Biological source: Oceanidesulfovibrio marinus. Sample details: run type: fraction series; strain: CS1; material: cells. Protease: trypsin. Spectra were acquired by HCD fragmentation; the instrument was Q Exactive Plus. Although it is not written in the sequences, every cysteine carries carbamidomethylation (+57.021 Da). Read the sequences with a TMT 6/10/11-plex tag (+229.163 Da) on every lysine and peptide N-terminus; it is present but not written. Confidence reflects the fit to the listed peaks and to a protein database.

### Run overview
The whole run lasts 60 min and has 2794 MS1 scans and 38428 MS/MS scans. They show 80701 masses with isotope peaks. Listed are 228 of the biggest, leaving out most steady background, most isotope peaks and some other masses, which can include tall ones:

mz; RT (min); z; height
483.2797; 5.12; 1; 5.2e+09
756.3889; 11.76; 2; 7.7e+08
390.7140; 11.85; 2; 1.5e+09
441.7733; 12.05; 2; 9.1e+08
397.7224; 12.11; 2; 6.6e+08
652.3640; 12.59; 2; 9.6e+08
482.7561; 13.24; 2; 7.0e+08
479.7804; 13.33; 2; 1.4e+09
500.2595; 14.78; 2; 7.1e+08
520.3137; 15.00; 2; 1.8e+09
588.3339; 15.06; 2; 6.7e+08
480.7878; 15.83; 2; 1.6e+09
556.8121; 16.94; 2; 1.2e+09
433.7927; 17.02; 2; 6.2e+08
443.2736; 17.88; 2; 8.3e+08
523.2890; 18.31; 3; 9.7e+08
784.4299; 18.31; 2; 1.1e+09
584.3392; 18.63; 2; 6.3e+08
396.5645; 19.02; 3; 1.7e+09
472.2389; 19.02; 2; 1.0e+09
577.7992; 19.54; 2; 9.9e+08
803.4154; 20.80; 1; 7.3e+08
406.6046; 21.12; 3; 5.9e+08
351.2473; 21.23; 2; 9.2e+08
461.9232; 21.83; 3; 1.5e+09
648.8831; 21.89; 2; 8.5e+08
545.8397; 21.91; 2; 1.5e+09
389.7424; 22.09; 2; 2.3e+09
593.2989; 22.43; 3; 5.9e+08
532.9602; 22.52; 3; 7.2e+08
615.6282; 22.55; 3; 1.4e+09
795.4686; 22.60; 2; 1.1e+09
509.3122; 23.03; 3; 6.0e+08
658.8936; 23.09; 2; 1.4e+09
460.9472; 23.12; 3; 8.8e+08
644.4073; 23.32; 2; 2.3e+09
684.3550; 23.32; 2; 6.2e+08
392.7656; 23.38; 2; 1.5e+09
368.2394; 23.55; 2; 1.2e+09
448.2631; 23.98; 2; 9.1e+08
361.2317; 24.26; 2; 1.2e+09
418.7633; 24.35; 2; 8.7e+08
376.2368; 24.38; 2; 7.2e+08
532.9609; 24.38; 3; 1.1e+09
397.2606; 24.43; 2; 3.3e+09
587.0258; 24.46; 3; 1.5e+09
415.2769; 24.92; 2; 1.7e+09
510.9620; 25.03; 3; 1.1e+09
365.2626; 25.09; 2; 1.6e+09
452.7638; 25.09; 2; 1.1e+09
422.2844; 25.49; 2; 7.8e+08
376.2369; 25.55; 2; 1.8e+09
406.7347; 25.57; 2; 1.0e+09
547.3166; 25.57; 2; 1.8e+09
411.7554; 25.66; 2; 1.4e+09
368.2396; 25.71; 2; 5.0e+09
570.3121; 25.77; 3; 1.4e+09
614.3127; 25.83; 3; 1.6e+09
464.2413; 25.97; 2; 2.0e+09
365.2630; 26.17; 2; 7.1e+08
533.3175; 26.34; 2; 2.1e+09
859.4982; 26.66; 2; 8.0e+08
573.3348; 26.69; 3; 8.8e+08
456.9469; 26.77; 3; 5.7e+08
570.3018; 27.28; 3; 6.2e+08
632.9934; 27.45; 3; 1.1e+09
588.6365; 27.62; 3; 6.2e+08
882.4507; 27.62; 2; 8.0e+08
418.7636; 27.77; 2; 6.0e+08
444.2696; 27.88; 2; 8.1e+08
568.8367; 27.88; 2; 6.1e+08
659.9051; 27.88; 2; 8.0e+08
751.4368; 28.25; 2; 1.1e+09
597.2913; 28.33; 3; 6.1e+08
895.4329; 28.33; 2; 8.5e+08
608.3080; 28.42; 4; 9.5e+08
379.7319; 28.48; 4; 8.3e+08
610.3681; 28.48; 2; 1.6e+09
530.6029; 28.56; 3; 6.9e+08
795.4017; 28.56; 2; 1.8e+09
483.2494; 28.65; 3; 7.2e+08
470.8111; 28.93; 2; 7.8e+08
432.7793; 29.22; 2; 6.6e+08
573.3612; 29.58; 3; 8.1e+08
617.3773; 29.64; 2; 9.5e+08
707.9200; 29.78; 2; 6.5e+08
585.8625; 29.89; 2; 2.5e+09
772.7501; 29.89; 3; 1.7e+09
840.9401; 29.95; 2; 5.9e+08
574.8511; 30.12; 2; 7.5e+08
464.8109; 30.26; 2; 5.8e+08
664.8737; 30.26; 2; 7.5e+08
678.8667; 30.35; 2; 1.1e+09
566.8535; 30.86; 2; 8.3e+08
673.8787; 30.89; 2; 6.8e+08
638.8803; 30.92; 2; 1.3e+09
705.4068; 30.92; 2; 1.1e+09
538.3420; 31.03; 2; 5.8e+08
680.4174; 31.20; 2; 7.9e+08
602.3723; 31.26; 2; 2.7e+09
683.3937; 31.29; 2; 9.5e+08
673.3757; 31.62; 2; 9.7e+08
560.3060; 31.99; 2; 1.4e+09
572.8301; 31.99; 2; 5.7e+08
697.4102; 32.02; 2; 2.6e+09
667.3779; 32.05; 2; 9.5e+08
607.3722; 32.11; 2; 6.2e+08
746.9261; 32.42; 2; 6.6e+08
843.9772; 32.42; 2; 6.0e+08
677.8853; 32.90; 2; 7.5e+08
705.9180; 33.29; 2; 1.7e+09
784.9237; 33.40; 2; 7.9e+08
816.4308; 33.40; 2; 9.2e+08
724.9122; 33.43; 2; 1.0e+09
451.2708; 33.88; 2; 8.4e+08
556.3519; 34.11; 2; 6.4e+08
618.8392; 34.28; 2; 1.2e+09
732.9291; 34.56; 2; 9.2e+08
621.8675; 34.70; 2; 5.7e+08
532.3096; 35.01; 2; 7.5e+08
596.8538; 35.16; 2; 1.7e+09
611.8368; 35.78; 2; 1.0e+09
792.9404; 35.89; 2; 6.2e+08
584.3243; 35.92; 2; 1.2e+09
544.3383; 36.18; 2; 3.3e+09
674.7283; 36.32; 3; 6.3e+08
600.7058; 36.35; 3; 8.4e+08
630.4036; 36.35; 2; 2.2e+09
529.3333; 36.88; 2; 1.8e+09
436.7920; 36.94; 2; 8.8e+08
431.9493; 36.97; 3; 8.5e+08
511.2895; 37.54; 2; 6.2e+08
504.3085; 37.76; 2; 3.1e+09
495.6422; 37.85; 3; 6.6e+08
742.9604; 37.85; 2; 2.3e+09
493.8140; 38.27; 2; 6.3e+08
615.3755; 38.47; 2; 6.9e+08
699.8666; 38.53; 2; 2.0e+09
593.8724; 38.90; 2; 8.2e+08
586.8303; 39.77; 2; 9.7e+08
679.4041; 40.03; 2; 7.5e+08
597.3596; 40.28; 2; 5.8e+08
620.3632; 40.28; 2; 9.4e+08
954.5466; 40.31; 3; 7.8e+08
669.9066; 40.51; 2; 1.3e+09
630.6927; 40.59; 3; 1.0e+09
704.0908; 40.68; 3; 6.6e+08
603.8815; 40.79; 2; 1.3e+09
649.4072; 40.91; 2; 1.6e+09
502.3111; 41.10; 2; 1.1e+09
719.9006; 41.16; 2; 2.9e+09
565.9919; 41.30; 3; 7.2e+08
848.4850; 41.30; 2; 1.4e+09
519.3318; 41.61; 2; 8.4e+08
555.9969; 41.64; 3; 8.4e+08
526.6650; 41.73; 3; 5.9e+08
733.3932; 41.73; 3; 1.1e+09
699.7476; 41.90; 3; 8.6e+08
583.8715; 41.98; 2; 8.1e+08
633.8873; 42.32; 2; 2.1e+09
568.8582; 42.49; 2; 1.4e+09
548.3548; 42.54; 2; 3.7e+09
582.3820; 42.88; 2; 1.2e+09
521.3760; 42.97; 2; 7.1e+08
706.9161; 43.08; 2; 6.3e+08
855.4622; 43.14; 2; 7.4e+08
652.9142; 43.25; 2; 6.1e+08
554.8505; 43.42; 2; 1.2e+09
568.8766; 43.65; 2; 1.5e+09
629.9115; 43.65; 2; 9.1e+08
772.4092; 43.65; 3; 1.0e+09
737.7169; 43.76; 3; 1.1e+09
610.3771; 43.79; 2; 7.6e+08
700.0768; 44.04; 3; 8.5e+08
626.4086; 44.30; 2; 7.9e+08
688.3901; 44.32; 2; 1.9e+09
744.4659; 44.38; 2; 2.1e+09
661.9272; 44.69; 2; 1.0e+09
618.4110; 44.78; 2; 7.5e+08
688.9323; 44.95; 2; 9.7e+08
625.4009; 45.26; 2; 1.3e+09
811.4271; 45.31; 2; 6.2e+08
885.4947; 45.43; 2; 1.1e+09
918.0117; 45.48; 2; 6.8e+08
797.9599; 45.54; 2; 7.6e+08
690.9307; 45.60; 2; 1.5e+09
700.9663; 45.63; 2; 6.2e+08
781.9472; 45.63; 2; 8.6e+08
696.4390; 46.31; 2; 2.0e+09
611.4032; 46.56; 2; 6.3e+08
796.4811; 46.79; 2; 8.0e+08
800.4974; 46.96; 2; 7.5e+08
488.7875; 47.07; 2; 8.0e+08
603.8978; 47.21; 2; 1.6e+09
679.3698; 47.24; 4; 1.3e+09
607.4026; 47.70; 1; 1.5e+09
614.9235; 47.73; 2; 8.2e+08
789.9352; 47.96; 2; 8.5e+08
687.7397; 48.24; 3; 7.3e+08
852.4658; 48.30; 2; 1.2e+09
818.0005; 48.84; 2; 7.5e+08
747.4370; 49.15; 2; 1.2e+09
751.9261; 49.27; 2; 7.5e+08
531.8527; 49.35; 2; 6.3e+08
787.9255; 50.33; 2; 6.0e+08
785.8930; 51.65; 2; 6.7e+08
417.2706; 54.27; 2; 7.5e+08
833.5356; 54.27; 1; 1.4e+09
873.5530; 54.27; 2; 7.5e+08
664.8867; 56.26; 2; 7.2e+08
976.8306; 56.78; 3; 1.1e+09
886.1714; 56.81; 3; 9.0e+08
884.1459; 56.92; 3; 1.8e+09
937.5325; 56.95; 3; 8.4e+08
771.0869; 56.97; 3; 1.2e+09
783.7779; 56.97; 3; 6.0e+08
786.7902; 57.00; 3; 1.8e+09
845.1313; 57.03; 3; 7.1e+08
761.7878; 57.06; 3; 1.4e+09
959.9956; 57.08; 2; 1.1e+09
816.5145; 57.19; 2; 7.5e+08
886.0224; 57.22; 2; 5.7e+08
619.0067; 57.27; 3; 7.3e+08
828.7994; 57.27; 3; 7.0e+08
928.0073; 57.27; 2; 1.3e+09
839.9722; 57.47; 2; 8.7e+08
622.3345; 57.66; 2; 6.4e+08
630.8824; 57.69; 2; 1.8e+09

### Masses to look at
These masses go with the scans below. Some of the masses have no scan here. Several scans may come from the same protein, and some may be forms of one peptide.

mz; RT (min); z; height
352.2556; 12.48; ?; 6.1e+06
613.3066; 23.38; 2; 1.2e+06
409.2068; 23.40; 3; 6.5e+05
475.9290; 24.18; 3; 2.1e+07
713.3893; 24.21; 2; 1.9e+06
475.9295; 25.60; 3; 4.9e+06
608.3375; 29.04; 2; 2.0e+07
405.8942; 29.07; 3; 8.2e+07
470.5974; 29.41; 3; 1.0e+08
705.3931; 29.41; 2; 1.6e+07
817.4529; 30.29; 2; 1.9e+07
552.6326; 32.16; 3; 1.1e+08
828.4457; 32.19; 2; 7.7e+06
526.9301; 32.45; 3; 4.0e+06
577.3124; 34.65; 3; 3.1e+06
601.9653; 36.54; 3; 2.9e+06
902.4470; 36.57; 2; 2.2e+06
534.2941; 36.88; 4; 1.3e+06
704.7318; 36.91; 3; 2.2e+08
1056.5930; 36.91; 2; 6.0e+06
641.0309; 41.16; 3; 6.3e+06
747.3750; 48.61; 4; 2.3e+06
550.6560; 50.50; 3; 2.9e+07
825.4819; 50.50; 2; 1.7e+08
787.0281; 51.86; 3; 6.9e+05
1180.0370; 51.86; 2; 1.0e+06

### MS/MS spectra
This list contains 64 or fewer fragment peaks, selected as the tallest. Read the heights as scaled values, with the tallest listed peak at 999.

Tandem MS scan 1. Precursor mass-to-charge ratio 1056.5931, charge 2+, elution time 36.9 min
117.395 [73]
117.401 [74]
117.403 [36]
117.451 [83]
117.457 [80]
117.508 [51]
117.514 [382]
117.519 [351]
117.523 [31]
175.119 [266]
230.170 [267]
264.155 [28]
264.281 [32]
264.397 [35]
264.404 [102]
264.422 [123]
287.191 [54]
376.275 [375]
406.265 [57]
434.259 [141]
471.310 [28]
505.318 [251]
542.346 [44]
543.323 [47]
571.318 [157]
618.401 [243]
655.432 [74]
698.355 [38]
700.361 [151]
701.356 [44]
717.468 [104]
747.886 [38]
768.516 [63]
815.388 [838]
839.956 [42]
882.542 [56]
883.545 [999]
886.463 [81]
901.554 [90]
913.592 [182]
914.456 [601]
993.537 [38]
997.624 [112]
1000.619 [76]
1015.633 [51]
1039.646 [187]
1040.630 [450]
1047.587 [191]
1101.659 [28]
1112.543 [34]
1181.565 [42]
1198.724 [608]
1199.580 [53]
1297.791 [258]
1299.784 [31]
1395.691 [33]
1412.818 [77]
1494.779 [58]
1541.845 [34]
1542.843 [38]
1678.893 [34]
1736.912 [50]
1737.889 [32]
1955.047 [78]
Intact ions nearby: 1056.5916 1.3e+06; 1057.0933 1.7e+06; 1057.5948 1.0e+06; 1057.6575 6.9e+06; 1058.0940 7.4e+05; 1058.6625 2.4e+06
ID: GFHEDVPTSPVVIEK
Estimated confidence: 99%
From: Peptidyl-prolyl cis-trans isomerase (DQK91_13700, A0A6P1ZFC3)
Marked peaks:
230.170	whole tag
287.191	b1
376.275	y1
406.265	a2
434.259	b2
505.318	y2
543.323	a3
571.318	b3
618.401	y3
698.355	b11++
700.361	b4
717.468	y4
747.886	b12++
815.388	b5
839.956	y13++
886.463	a6
913.592	y6
914.456	b6
1000.619	y7
1047.587	p-H2O++
1101.659	y8
1112.543	b8
1181.565	b9-H2O
1198.724	y9
1199.580	b9
1297.791	y10
1395.691	b11
1412.818	y11
1494.779	b12
1541.845	y12
1542.843	y12 M+1
1736.912	b14

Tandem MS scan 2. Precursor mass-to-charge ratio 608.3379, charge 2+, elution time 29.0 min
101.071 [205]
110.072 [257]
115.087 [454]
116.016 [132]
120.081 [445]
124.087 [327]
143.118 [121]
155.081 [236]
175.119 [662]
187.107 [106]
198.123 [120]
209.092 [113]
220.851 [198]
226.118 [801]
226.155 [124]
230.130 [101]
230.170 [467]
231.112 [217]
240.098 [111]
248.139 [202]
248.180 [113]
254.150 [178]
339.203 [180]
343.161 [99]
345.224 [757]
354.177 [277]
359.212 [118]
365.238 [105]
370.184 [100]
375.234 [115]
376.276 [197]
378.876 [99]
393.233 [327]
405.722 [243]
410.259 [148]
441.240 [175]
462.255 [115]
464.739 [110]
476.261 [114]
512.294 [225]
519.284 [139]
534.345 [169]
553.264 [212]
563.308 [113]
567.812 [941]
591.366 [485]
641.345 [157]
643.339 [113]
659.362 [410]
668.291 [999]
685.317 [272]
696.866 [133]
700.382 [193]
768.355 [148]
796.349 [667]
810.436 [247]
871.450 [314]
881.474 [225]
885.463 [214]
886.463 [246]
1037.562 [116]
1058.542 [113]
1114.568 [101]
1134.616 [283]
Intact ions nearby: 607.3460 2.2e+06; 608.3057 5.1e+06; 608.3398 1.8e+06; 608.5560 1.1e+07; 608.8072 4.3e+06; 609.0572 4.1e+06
ID: EFHIDGIR
Estimated confidence: 98%
From: 1,4-alpha-glucan branching enzyme GlgB (glgB, A0ABX6ND94)
Marked peaks:
110.072	H immonium
120.081	F immonium
175.119	y1
230.170	whole tag
345.224	y3
359.212	b1
464.739	b6++
643.339	b3
871.450	b5

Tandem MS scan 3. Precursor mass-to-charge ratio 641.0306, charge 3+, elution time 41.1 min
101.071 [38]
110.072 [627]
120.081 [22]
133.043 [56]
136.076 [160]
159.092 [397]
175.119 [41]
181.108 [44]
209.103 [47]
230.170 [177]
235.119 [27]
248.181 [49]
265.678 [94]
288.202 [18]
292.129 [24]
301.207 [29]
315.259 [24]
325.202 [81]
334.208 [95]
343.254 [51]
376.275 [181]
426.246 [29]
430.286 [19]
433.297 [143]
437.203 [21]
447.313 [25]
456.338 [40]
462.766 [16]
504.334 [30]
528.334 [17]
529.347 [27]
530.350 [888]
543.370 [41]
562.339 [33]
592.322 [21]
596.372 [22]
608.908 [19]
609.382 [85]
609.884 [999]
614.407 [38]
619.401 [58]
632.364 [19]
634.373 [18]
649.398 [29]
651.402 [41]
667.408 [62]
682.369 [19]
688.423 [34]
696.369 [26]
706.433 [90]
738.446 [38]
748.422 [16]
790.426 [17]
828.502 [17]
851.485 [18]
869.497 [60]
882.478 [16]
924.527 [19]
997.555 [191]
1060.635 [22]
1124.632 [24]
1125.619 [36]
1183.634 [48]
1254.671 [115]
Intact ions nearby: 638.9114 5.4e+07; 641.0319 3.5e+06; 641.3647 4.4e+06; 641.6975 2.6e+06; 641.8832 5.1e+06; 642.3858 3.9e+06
ID: LLYSYQWAHPGK
Estimated confidence: 99%
From: 1,4-alpha-glucan branching enzyme GlgB (glgB, A0ABX6ND94)
Marked peaks:
101.071	Q immonium
110.072	H immonium
136.076	Y immonium
159.092	W immonium
181.108	int AH-CO
209.103	int AH
230.170	whole tag
235.119	int HP
265.678	y3++
292.129	int YQ
315.259	a1
334.208	y4++
343.254	b1
376.275	y1
433.297	y2
456.338	b2
462.766	y6++
530.350	y3
619.401	b3
649.398	y4-H2O
667.408	y4
688.423	b4-H2O
696.369	b9++
706.433	b4
738.446	y5
851.485	b5-H2O
869.497	b5
924.527	y6
997.555	b6
1183.634	b7
1254.671	b8

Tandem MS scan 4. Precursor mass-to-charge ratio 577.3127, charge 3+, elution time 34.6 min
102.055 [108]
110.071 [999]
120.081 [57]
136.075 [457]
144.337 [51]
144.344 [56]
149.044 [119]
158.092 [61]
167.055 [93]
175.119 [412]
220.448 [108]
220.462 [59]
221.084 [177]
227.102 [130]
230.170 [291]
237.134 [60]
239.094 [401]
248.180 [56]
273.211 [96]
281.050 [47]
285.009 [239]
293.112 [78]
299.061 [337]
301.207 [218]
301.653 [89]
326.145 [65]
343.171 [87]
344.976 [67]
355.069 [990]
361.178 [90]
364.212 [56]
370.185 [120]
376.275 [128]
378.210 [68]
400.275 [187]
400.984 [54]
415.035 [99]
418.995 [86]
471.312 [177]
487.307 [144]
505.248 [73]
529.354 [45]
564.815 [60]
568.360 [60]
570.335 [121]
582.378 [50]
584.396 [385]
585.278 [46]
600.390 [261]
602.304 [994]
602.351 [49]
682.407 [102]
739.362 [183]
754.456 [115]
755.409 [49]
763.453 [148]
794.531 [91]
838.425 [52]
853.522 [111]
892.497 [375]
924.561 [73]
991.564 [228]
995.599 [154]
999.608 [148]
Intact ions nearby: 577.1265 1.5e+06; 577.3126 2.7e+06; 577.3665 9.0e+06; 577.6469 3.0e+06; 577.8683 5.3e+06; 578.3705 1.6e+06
ID: AVSIYEVHPGSWR
Estimated confidence: 99%
From: 1,4-alpha-glucan branching enzyme GlgB (glgB, A0ABX6ND94)
Marked peaks:
102.055	E immonium
110.071	H immonium
136.075	Y immonium
158.092	y1-NH3
175.119	y1
230.170	whole tag
237.134	int VH
273.211	a1
293.112	int YE
301.207	b1
301.653	y5++
361.178	y6-H2O++
370.185	y6++
400.275	b2
487.307	b3
505.248	y4
564.815	b8++
582.378	b4-H2O
585.278	y5-NH3
600.390	b4
602.304	y5
739.362	y6
763.453	b5
838.425	y7
892.497	b6
991.564	b7
Probably co-isolated: AVALPLGQR/2 at m/z 577.37, with b3 471.312, y5 570.335, b4 584.396, y7 754.456, b6 794.531, y8 853.522

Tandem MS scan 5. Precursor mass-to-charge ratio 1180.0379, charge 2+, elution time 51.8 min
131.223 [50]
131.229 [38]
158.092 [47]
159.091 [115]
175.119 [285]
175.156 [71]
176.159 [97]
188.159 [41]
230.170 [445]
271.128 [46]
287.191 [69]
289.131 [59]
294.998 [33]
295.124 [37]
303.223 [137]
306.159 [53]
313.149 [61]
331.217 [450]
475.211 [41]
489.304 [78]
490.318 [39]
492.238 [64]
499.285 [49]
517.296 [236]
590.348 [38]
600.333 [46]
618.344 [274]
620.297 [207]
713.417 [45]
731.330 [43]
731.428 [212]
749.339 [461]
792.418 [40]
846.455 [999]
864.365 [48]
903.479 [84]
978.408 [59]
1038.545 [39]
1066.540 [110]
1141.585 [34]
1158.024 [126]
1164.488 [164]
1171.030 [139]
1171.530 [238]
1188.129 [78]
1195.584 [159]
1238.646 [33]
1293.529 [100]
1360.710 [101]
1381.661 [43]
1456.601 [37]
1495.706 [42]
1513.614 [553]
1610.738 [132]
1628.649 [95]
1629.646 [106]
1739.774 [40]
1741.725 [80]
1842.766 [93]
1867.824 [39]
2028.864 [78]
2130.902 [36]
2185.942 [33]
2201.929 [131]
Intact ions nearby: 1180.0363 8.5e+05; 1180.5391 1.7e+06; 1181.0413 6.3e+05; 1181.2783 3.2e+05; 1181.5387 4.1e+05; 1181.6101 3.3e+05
ID: TWTLDGYEWNDEQWMR
Estimated confidence: 99%
From: 1,4-alpha-glucan branching enzyme GlgB (glgB, A0ABX6ND94)
Marked peaks:
158.092	y1-NH3
159.091	W immonium
175.119	y1
230.170	whole tag
289.131	y2-NH3
303.223	a1
306.159	y2
331.217	b1
475.211	y3-NH3
489.304	a2
492.238	y3
499.285	b2-H2O
517.296	b2
590.348	a3
600.333	b3-H2O
618.344	b3
620.297	y4
713.417	b4-H2O
731.330	y5-H2O
731.428	b4
749.339	y5
846.455	b5
864.365	y6
903.479	b6
978.408	y7
1038.545	a7
1066.540	b7
1164.488	y8
1171.030	p-H2O++
1171.530	p-NH3++
1195.584	b8
1293.529	y9
1381.661	b9
1456.601	y10
1495.706	b10
1513.614	y11
1610.738	b11
1628.649	y12
1629.646	y12 M+1
1739.774	b12
1741.725	y13
1842.766	y14
1867.824	b13
2028.864	y15

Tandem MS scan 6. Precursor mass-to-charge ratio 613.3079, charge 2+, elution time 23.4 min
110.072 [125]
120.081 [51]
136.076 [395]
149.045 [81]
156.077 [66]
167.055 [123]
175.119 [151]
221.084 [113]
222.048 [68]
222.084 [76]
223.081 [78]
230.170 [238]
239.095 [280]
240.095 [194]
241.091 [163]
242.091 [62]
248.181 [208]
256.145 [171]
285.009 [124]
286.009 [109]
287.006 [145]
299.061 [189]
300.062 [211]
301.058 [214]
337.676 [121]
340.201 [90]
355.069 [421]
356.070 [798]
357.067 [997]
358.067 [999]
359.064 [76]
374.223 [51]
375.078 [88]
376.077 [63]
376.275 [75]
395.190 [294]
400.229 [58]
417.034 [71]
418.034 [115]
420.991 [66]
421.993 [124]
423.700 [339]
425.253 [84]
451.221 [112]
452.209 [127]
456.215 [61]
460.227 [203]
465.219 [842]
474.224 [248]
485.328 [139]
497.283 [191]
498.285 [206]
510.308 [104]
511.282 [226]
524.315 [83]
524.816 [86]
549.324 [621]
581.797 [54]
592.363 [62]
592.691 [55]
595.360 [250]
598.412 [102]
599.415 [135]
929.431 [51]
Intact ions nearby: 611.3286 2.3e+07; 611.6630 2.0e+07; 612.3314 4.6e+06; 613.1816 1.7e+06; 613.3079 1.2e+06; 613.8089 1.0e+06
ID: SGHYDGTIF
Estimated confidence: 98%
From: Peptidyl-prolyl cis-trans isomerase (DQK91_13700, A0A6P1ZFC3)
Marked peaks:
110.072	H immonium
120.081	F immonium
136.076	Y immonium
230.170	whole tag
337.676	b4++
374.223	b2
395.190	b5++
423.700	b6++
465.219	b7-H2O++
474.224	b7++
511.282	b3
929.431	b7-H2O

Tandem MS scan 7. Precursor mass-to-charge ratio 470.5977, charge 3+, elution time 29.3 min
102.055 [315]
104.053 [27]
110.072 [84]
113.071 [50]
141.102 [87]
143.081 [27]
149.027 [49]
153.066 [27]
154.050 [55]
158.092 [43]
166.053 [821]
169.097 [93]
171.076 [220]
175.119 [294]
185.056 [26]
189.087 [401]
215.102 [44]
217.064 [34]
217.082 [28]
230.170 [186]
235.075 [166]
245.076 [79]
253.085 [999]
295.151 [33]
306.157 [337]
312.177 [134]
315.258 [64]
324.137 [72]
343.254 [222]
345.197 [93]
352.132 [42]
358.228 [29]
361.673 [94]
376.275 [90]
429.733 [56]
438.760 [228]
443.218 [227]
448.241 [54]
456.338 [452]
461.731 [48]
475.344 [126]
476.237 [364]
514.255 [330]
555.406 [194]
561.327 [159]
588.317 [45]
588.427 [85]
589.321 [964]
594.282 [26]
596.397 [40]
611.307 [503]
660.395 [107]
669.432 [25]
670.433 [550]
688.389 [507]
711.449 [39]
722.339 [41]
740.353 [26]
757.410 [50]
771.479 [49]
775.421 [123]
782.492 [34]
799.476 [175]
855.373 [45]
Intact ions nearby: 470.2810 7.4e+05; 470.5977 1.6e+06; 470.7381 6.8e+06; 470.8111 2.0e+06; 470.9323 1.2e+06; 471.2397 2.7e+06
ID: ILVDEPAMHR
Estimated confidence: 99%
From: 1,4-alpha-glucan branching enzyme GlgB (glgB, A0ABX6ND94)
Marked peaks:
102.055	E immonium
104.053	M immonium
110.072	H immonium
158.092	y1-NH3
175.119	y1
230.170	whole tag
295.151	y2-NH3
306.157	y5++
312.177	y2
315.258	a1
343.254	b1
361.673	y6-H2O++
443.218	y3
456.338	b2
514.255	y4
555.406	b3
594.282	y5-NH3
611.307	y5
670.433	b4
722.339	y6-H2O
740.353	y6
771.479	a5
799.476	b5
855.373	y7

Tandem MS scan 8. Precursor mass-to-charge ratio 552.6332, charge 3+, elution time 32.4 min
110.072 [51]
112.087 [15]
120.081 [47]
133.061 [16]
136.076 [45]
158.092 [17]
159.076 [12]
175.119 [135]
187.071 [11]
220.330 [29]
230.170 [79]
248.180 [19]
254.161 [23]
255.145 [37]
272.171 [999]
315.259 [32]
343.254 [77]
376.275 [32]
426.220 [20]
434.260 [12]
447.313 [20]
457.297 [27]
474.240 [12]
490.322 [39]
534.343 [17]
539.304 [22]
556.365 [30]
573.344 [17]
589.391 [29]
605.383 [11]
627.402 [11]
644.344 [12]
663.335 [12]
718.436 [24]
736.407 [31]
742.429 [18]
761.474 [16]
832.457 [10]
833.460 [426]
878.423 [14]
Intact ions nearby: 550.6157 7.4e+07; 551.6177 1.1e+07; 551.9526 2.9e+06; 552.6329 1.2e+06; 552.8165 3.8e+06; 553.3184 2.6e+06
ID: INVADNNFLNHR
Estimated confidence: 99%
From: Peptidyl-prolyl cis-trans isomerase (DQK91_13700, A0A6P1ZFC3)
Marked peaks:
110.072	H immonium
112.087	R-NH3 immonium
120.081	F immonium
158.092	y1-NH3
175.119	y1
230.170	whole tag
315.259	a1
343.254	b1
426.220	y3
457.297	b2
539.304	y4
556.365	b3
627.402	b4
742.429	b5

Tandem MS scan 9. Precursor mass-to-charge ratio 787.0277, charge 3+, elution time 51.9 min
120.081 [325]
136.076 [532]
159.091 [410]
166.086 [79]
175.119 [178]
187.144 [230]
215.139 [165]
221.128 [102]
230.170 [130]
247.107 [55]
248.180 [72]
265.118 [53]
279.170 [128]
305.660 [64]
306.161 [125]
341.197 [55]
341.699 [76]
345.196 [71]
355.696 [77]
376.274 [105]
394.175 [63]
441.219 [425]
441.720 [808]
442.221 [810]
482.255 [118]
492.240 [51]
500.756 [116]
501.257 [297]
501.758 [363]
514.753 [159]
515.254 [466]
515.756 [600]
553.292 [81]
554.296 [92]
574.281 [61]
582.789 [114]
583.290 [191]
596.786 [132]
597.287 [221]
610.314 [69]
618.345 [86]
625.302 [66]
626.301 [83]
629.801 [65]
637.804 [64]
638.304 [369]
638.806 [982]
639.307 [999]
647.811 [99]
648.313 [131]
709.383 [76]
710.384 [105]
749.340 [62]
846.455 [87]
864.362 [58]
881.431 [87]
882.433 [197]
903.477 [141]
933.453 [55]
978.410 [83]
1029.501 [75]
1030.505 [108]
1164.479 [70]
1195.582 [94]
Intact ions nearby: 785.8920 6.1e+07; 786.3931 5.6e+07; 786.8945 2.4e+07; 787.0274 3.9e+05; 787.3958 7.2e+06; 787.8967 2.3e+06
The same neutral mass as scan 5, in a different charge state and at about the same time. The peaks in common include scan 5's b8, y1, y2, y3, y5, y6, y7 and y8.
ID: TWTLDGYEWNDEQWMR
Estimated confidence: 99%
From: 1,4-alpha-glucan branching enzyme GlgB (glgB, A0ABX6ND94)
Marked peaks:
136.076	Y immonium
159.091	W immonium
175.119	y1
230.170	whole tag
306.161	y2
492.240	y3
618.345	b3
749.340	y5
846.455	b5
864.362	y6
903.477	b6
978.410	y7
1164.479	y8
1195.582	b8

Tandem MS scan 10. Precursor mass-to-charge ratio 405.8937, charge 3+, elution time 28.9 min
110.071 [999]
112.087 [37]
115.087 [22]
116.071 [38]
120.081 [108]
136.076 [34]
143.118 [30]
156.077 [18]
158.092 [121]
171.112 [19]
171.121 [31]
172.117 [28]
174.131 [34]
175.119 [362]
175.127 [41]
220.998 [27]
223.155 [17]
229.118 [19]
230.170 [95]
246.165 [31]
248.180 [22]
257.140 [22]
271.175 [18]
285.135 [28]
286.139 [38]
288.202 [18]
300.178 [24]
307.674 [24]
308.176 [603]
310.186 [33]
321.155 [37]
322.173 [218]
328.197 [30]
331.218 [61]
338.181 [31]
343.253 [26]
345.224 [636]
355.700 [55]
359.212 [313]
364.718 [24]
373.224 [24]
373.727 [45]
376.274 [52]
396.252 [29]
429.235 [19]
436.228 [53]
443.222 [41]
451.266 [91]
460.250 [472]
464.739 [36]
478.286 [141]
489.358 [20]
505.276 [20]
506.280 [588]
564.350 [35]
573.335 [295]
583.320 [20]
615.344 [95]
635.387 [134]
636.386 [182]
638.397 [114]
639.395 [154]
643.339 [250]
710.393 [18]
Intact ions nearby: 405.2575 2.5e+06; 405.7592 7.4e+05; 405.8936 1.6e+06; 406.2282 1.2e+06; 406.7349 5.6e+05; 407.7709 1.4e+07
Same neutral mass as scan 2, at another charge and at about the same time. Recurring here: scan 2's b1, b3, b6++, y1 and y3.
ID: EFHIDGIR
Estimated confidence: 99%
From: 1,4-alpha-glucan branching enzyme GlgB (glgB, A0ABX6ND94)
Marked peaks:
110.071	H immonium
112.087	R-NH3 immonium
120.081	F immonium
143.118	int GI-CO
158.092	y1-NH3
171.112	int GI
175.119	y1
229.118	int ID
230.170	whole tag
257.140	int FH-CO
271.175	y2-NH3
285.135	int FH
286.139	int IDG
288.202	y2
322.173	b3++
328.197	y3-NH3
331.218	a1
345.224	y3
355.700	y6++
359.212	b1
429.235	y7++
436.228	b5++
443.222	y4-NH3
460.250	y4
464.739	b6++
478.286	a2
506.280	b2
573.335	y5
615.344	a3
643.339	b3
710.393	y6

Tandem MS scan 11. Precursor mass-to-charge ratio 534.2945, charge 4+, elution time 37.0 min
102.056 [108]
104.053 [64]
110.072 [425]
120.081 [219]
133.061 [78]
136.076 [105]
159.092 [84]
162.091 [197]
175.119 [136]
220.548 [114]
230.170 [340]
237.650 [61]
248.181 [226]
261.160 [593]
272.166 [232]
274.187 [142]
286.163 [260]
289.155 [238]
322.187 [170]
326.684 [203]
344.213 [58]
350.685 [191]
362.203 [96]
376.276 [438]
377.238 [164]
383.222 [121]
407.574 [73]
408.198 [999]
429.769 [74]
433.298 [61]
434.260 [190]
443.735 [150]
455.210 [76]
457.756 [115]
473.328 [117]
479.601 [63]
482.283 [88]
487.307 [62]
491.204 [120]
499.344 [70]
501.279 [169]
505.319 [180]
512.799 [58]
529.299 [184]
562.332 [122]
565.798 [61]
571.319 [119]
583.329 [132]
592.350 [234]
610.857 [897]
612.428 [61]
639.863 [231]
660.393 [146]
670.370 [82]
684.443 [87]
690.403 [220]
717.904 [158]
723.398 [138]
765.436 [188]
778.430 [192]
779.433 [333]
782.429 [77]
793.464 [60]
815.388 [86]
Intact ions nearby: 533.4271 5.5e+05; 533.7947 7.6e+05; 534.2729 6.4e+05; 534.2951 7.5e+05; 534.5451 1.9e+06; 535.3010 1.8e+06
Against scan 1, this peptide measures about 21.98 Da heavier. Shared peaks include that scan's b2, b3, b5 and y1.
ID: GFHEDVPTSPVVIEK, carrying a sodium ion in place of a proton (+21.982 Da) at an undetermined site
Estimated confidence: 90%
From: Peptidyl-prolyl cis-trans isomerase (DQK91_13700, A0A6P1ZFC3)
Marked peaks:
102.056	E immonium
110.072	H immonium
120.081	F immonium
230.170	whole tag
286.163	b3++
350.685	b4++
376.276	y1
408.198	b5++
434.260	b2
562.332	y8++
571.319	b3
610.857	y9++
660.393	y10++
717.904	y11++
782.429	y12++
815.388	b5

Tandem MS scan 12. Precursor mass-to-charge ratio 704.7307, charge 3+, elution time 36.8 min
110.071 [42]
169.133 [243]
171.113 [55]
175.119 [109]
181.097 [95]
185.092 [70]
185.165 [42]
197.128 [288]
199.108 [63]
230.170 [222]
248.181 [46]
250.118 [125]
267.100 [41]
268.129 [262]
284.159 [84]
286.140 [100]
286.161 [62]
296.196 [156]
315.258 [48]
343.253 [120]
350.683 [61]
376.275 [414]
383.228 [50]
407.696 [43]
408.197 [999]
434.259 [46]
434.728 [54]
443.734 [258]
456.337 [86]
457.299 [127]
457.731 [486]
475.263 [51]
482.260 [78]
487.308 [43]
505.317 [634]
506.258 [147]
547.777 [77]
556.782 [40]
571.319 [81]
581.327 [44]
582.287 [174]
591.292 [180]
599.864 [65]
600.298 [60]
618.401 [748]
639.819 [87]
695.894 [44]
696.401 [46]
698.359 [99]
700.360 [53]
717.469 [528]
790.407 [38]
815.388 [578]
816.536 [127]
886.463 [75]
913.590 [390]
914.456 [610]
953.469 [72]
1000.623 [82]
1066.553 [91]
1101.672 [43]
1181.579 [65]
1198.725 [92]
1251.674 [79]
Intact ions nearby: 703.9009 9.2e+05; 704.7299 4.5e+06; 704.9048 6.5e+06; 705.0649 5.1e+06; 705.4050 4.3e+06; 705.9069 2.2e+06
Same neutral mass as scan 1, in a different charge state and at about the same time. Recurring here: that scan's y1, y2, y3, y4, y6, y7, y8 and y9.
ID: GFHEDVPTSPVVIEK
Estimated confidence: 99%
From: Peptidyl-prolyl cis-trans isomerase (DQK91_13700, A0A6P1ZFC3)
Marked peaks:
110.071	H immonium
169.133	int VP-CO
171.113	int PT-CO
181.097	int PT-H2O
185.092	int SP
197.128	int VP
199.108	int PT
230.170	whole tag
268.129	int PTS-H2O
284.159	int SPV
286.140	int PTS
286.161	b3++
296.196	int PVV
350.683	b4++
376.275	y1
383.228	int SPVV
408.197	b5++
434.259	b2
457.299	y6++
457.731	b6++
482.260	int PTSPV
487.308	y2-H2O
505.317	y2
506.258	b7++
547.777	b8-H2O++
556.782	b8++
571.319	b3
581.327	int PTSPVV
591.292	b9-H2O++
599.864	y9++
600.298	b9++
618.401	y3
639.819	b10-H2O++
698.359	b11++
700.360	b4
717.469	y4
815.388	b5
816.536	y5
886.463	a6
913.590	y6
914.456	b6
1000.623	y7
1101.672	y8
1181.579	b9-H2O
1198.725	y9
Probably co-isolated: LLYVSENVSR/2 at m/z 704.90, with y1 175.119, b2 456.337, y4 475.263, y7 790.407, y8 953.469, y9 1066.553

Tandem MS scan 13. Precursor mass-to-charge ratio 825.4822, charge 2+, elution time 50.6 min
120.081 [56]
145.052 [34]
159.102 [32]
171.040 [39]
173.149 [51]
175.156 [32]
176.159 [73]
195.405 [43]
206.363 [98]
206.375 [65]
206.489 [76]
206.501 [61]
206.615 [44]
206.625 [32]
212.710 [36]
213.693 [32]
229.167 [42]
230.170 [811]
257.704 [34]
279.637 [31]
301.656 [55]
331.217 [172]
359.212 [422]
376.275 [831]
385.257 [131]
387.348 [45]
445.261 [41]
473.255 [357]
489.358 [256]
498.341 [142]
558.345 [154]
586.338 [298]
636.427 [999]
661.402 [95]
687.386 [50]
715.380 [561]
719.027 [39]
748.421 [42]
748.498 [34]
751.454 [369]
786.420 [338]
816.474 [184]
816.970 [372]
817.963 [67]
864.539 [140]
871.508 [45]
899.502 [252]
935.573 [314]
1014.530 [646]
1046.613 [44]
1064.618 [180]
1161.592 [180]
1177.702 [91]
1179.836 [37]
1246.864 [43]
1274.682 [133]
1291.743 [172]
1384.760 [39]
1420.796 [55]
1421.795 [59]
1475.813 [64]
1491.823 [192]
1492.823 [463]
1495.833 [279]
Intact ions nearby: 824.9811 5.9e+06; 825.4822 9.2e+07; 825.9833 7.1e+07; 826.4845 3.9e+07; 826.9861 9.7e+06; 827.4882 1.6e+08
ID: ENLEAIDFLK
Estimated confidence: 99%
From: 1,4-alpha-glucan branching enzyme GlgB (glgB, A0ABX6ND94)
Marked peaks:
120.081	F immonium
230.170	whole tag
331.217	a1
359.212	b1
376.275	y1
445.261	a2
473.255	b2
489.358	y2
558.345	a3
586.338	b3
636.427	y3
687.386	a4
715.380	b4
751.454	y4
786.420	b5
816.474	p-H2O++
816.970	p-NH3++
864.539	y5
871.508	a6
899.502	b6
935.573	y6
1014.530	b7
1046.613	y7-H2O
1064.618	y7
1161.592	b8
1177.702	y8
1274.682	b9
1291.743	y9

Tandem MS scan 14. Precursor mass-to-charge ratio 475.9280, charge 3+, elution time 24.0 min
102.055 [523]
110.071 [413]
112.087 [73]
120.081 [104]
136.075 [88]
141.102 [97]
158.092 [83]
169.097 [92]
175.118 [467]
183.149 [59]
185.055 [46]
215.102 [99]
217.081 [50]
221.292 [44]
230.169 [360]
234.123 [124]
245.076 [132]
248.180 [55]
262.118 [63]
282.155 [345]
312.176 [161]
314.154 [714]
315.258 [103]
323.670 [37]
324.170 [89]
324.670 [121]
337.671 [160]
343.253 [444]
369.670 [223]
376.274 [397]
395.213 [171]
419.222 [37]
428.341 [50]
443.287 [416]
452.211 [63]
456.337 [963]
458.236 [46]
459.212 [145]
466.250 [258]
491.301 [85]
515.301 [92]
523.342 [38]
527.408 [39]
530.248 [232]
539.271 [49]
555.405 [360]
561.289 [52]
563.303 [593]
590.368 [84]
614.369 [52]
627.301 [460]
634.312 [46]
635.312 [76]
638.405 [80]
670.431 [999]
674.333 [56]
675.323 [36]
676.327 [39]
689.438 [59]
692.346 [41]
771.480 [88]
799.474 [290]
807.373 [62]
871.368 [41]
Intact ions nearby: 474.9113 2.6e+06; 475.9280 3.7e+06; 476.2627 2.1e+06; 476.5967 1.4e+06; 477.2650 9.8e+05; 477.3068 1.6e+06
Against scan 7, the neutral mass is about 15.99 Da heavier. Recurring here: scan 7's b1, b2, b3, b4, b5, y1 and y2. Moved by the same mass, divided by the ion's charge: that scan's y3 to 459.212, y4 to 530.248, y5 to 627.301, y5++ to 314.154, y7 to 871.368.
ID: ILVDEPAM[+15.9949]HR
Estimated confidence: 99%
From: 1,4-alpha-glucan branching enzyme GlgB (glgB, A0ABX6ND94)
Marked peaks:
102.055	E immonium
110.071	H immonium
112.087	R-NH3 immonium
141.102	int PA-CO
158.092	y1-NH3
169.097	int PA
175.118	y1
215.102	int VD
217.081	int DE-CO
230.169	whole tag
245.076	int DE
282.155	y5-CH4SO++
312.176	y2
314.154	y5++
315.258	a1
343.253	b1
369.670	y6-H2O++
395.213	y3-CH4SO
428.341	a2
456.337	b2
459.212	y3
466.250	y4-CH4SO
527.408	a3
530.248	y4
555.405	b3
563.303	y5-CH4SO
627.301	y5
670.431	b4
692.346	y6-CH4SO
771.480	a5
799.474	b5
807.373	y7-CH4SO
871.368	y7

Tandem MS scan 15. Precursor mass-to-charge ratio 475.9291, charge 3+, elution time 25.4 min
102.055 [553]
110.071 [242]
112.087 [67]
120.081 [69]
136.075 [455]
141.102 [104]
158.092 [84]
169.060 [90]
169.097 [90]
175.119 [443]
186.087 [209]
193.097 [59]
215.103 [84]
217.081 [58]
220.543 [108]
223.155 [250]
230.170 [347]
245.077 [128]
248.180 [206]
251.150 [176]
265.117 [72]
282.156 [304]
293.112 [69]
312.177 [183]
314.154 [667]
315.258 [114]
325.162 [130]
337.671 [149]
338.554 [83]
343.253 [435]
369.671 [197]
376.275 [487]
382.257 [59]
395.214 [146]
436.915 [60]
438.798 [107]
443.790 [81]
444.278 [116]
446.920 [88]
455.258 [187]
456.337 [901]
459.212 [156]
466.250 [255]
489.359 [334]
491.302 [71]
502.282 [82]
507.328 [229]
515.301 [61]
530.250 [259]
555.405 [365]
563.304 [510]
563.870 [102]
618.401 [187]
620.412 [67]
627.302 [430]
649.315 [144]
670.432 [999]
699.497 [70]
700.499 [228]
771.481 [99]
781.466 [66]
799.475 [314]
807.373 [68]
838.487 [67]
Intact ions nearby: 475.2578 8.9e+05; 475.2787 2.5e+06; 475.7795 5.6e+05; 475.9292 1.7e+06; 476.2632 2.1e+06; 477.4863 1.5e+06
Same precursor as scan 14. Shared peaks include scan 14's b4, b5, y1, y2, y3, y4, y5 and y5++.
ID: ILVDEPAM[+15.9949]HR
Estimated confidence: 99%
From: 1,4-alpha-glucan branching enzyme GlgB (glgB, A0ABX6ND94)
Marked peaks:
102.055	E immonium
110.071	H immonium
112.087	R-NH3 immonium
141.102	int PA-CO
158.092	y1-NH3
169.097	int PA
175.119	y1
215.103	int VD
217.081	int DE-CO
230.170	whole tag
245.077	int DE
282.156	y5-CH4SO++
312.177	y2
314.154	y5++
315.258	a1
343.253	b1
369.671	y6-H2O++
395.214	y3-CH4SO
456.337	b2
459.212	y3
466.250	y4-CH4SO
530.250	y4
555.405	b3
563.304	y5-CH4SO
627.302	y5
670.432	b4
771.481	a5
781.466	b5-H2O
799.475	b5
807.373	y7-CH4SO

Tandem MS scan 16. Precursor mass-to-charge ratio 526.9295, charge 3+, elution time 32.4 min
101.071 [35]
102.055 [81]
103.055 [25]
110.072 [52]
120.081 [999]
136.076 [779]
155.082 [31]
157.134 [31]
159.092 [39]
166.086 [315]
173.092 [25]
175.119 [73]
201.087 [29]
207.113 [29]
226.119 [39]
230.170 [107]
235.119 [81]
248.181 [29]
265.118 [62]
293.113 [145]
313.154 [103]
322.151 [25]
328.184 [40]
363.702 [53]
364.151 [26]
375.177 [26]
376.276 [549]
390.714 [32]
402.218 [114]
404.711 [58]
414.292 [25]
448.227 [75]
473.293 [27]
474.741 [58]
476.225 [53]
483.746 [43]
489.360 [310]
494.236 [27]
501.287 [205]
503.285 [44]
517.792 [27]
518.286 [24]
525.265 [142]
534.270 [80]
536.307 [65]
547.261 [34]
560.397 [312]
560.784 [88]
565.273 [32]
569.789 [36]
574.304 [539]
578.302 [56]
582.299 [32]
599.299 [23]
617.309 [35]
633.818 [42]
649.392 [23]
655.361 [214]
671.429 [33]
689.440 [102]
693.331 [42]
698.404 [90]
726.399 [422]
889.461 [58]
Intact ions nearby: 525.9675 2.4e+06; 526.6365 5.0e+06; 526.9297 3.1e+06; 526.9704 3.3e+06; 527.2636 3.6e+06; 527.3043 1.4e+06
ID: TQDPHSATAQFF
Estimated confidence: 99%
From: Peptidyl-prolyl cis-trans isomerase (DQK91_13700, A0A6P1ZFC3)
Marked peaks:
101.071	Q immonium
110.072	H immonium
120.081	F immonium
166.086	y1
230.170	whole tag
313.154	y2
322.151	int PHS
404.711	b5++
448.227	b6++
474.741	b7-H2O++
483.746	b7++
494.236	y9-H2O++
525.265	b8-H2O++
534.270	b8++
560.784	b9-H2O++
565.273	int PHSATA
569.789	b9++
574.304	b3
633.818	b10++

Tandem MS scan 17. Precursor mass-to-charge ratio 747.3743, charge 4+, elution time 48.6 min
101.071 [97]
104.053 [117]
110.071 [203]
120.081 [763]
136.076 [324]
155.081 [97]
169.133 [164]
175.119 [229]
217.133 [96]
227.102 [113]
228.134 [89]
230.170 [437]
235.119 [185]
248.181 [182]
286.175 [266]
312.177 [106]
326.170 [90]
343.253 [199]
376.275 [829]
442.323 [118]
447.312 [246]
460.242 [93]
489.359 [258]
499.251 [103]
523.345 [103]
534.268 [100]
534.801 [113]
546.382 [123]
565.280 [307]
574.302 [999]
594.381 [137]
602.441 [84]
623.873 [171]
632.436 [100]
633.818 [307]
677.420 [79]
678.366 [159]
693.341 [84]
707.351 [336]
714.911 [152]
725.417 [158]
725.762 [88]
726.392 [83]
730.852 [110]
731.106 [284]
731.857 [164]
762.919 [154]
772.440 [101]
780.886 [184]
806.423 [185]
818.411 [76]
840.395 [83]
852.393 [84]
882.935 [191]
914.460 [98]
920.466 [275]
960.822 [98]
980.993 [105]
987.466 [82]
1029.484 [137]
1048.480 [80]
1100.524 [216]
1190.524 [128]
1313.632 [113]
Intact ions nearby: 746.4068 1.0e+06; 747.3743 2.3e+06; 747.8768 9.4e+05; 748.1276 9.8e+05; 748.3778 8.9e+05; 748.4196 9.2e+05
Relative to scan 16, this peptide measures about 1407.70 Da heavier. Shared peaks include that scan's b3, b8++ and b10++.
ID: TQDPHSATAQFFINVADNNFLNHR
Estimated confidence: 90%
From: Peptidyl-prolyl cis-trans isomerase (DQK91_13700, A0A6P1ZFC3)
Marked peaks:
101.071	Q immonium
110.071	H immonium
120.081	F immonium
175.119	y1
230.170	whole tag
312.177	y2
534.268	b8++
574.302	b3
633.818	b10++
707.351	b11++
780.886	b12++
914.460	y7
1029.484	y8
1100.524	y9
1313.632	y11

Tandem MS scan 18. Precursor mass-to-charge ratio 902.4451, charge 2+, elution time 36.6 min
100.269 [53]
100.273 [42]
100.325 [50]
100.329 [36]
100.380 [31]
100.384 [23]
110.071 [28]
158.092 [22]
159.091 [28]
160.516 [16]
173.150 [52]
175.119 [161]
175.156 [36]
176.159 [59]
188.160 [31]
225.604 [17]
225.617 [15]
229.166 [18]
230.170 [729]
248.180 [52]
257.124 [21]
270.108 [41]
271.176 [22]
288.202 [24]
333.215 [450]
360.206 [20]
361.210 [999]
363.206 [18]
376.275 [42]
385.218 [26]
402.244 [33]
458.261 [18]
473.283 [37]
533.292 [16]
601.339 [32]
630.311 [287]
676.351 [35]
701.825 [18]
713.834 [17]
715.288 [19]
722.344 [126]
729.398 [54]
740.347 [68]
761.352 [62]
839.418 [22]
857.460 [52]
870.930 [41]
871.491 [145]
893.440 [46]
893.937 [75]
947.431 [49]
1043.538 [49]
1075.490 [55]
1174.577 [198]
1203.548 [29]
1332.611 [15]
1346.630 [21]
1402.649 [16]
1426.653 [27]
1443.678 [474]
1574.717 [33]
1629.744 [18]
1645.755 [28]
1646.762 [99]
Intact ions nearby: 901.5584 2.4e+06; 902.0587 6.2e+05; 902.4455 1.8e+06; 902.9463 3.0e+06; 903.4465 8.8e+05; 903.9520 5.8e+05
ID: MPGDMWQQQANLR
Estimated confidence: 99%
From: 1,4-alpha-glucan branching enzyme GlgB (glgB, A0ABX6ND94)
Marked peaks:
158.092	y1-NH3
159.091	W immonium
175.119	y1
230.170	whole tag
257.124	int QQ
270.108	int PGD
271.176	y2-NH3
288.202	y2
333.215	a1
361.210	b1
385.218	y3-NH3
402.244	y3
458.261	b2
473.283	y4
601.339	y5
630.311	b4
713.834	y12-NH3++
715.288	int PGDMWQ
722.344	y12++
729.398	y6
761.352	b5
857.460	y7
893.440	p-H2O++
893.937	p-NH3++
947.431	b6
1043.538	y8
1075.490	b7
1174.577	y9
1203.548	b8
1346.630	y11
1402.649	b10
1426.653	y12-NH3
1443.678	y12

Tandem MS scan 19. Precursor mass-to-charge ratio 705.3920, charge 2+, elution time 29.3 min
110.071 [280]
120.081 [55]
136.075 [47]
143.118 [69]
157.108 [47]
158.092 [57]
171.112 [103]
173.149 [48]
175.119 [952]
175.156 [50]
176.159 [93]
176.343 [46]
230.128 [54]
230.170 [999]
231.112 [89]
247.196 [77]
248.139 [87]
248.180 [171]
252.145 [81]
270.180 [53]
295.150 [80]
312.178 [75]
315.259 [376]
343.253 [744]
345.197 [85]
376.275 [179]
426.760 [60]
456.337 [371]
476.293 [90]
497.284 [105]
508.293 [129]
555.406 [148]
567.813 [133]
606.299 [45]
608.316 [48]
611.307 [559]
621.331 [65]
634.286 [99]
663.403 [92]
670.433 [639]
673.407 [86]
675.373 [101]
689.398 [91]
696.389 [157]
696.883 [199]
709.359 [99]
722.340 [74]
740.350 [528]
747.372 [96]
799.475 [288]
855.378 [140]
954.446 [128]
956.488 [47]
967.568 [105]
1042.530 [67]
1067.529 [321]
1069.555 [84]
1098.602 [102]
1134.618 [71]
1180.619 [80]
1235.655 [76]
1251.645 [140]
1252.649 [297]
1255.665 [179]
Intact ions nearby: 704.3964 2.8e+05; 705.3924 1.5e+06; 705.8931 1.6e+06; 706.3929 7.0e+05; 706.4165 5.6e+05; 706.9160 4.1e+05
The same neutral mass as scan 7, at another charge and at about the same time. The peaks in common include that scan's b3, b4, b5, y1, y2, y5, y6 and y7.
ID: ILVDEPAMHR
Estimated confidence: 99%
From: 1,4-alpha-glucan branching enzyme GlgB (glgB, A0ABX6ND94)
Marked peaks:
110.071	H immonium
157.108	y1-H2O
158.092	y1-NH3
175.119	y1
230.170	whole tag
295.150	y2-NH3
312.178	y2
315.259	a1
343.253	b1
456.337	b2
555.406	b3
611.307	y5
670.433	b4
696.389	p-H2O++
696.883	p-NH3++
722.340	y6-H2O
740.350	y6
799.475	b5
855.378	y7
954.446	y8
967.568	b7
1067.529	y9
1098.602	b8
1235.655	b9

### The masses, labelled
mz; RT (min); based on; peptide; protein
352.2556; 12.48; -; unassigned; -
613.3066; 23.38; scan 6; SGHYDGTIF; Peptidyl-prolyl cis-trans isomerase (A0A6P1ZFC3)
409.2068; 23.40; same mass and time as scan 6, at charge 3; SGHYDGTIF; Peptidyl-prolyl cis-trans isomerase (A0A6P1ZFC3)
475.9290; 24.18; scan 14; ILVDEPAM[+15.9949]HR; glgB
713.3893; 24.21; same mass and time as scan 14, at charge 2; ILVDEPAM[+15.9949]HR; glgB
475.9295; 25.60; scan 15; ILVDEPAM[+15.9949]HR; glgB
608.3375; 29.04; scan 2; EFHIDGIR; glgB
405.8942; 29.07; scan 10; EFHIDGIR; glgB
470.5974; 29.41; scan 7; ILVDEPAMHR; glgB
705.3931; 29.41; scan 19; ILVDEPAMHR; glgB
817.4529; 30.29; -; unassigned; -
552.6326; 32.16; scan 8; INVADNNFLNHR; Peptidyl-prolyl cis-trans isomerase (A0A6P1ZFC3)
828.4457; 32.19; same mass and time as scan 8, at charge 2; INVADNNFLNHR; Peptidyl-prolyl cis-trans isomerase (A0A6P1ZFC3)
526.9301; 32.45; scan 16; TQDPHSATAQFF; Peptidyl-prolyl cis-trans isomerase (A0A6P1ZFC3)
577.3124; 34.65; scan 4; AVSIYEVHPGSWR; glgB
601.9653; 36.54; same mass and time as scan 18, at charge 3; MPGDMWQQQANLR; glgB
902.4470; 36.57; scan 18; MPGDMWQQQANLR; glgB
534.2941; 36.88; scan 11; GFHEDVPTSPVVIEK with a sodium ion in place of a proton (+21.982 Da) (unlocalised); Peptidyl-prolyl cis-trans isomerase (A0A6P1ZFC3)
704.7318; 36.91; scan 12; GFHEDVPTSPVVIEK; Peptidyl-prolyl cis-trans isomerase (A0A6P1ZFC3)
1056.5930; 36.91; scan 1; GFHEDVPTSPVVIEK; Peptidyl-prolyl cis-trans isomerase (A0A6P1ZFC3)
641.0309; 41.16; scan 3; LLYSYQWAHPGK; glgB
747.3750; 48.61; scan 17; TQDPHSATAQFFINVADNNFLNHR; Peptidyl-prolyl cis-trans isomerase (A0A6P1ZFC3)
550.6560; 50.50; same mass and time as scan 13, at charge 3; ENLEAIDFLK; glgB
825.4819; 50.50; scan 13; ENLEAIDFLK; glgB
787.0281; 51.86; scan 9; TWTLDGYEWNDEQWMR; glgB
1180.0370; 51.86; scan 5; TWTLDGYEWNDEQWMR; glgB

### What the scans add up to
- Scans 1, 6, 8, 11, 12, 16 and 17: 5 peptides of Peptidyl-prolyl cis-trans isomerase (DQK91_13700, A0A6P1ZFC3). These scans cover residues 33-41, 88-111 and 145-159 of its 168 residues.
- Scans 2, 3, 4, 5, 7, 9, 10, 13, 14, 15, 18 and 19: 7 peptides of 1,4-alpha-glucan branching enzyme GlgB (glgB, A0ABX6ND94). These scans cover residues 124-139, 151-163, 304-311, 339-348, 447-471 and 515-524 of its 644 residues.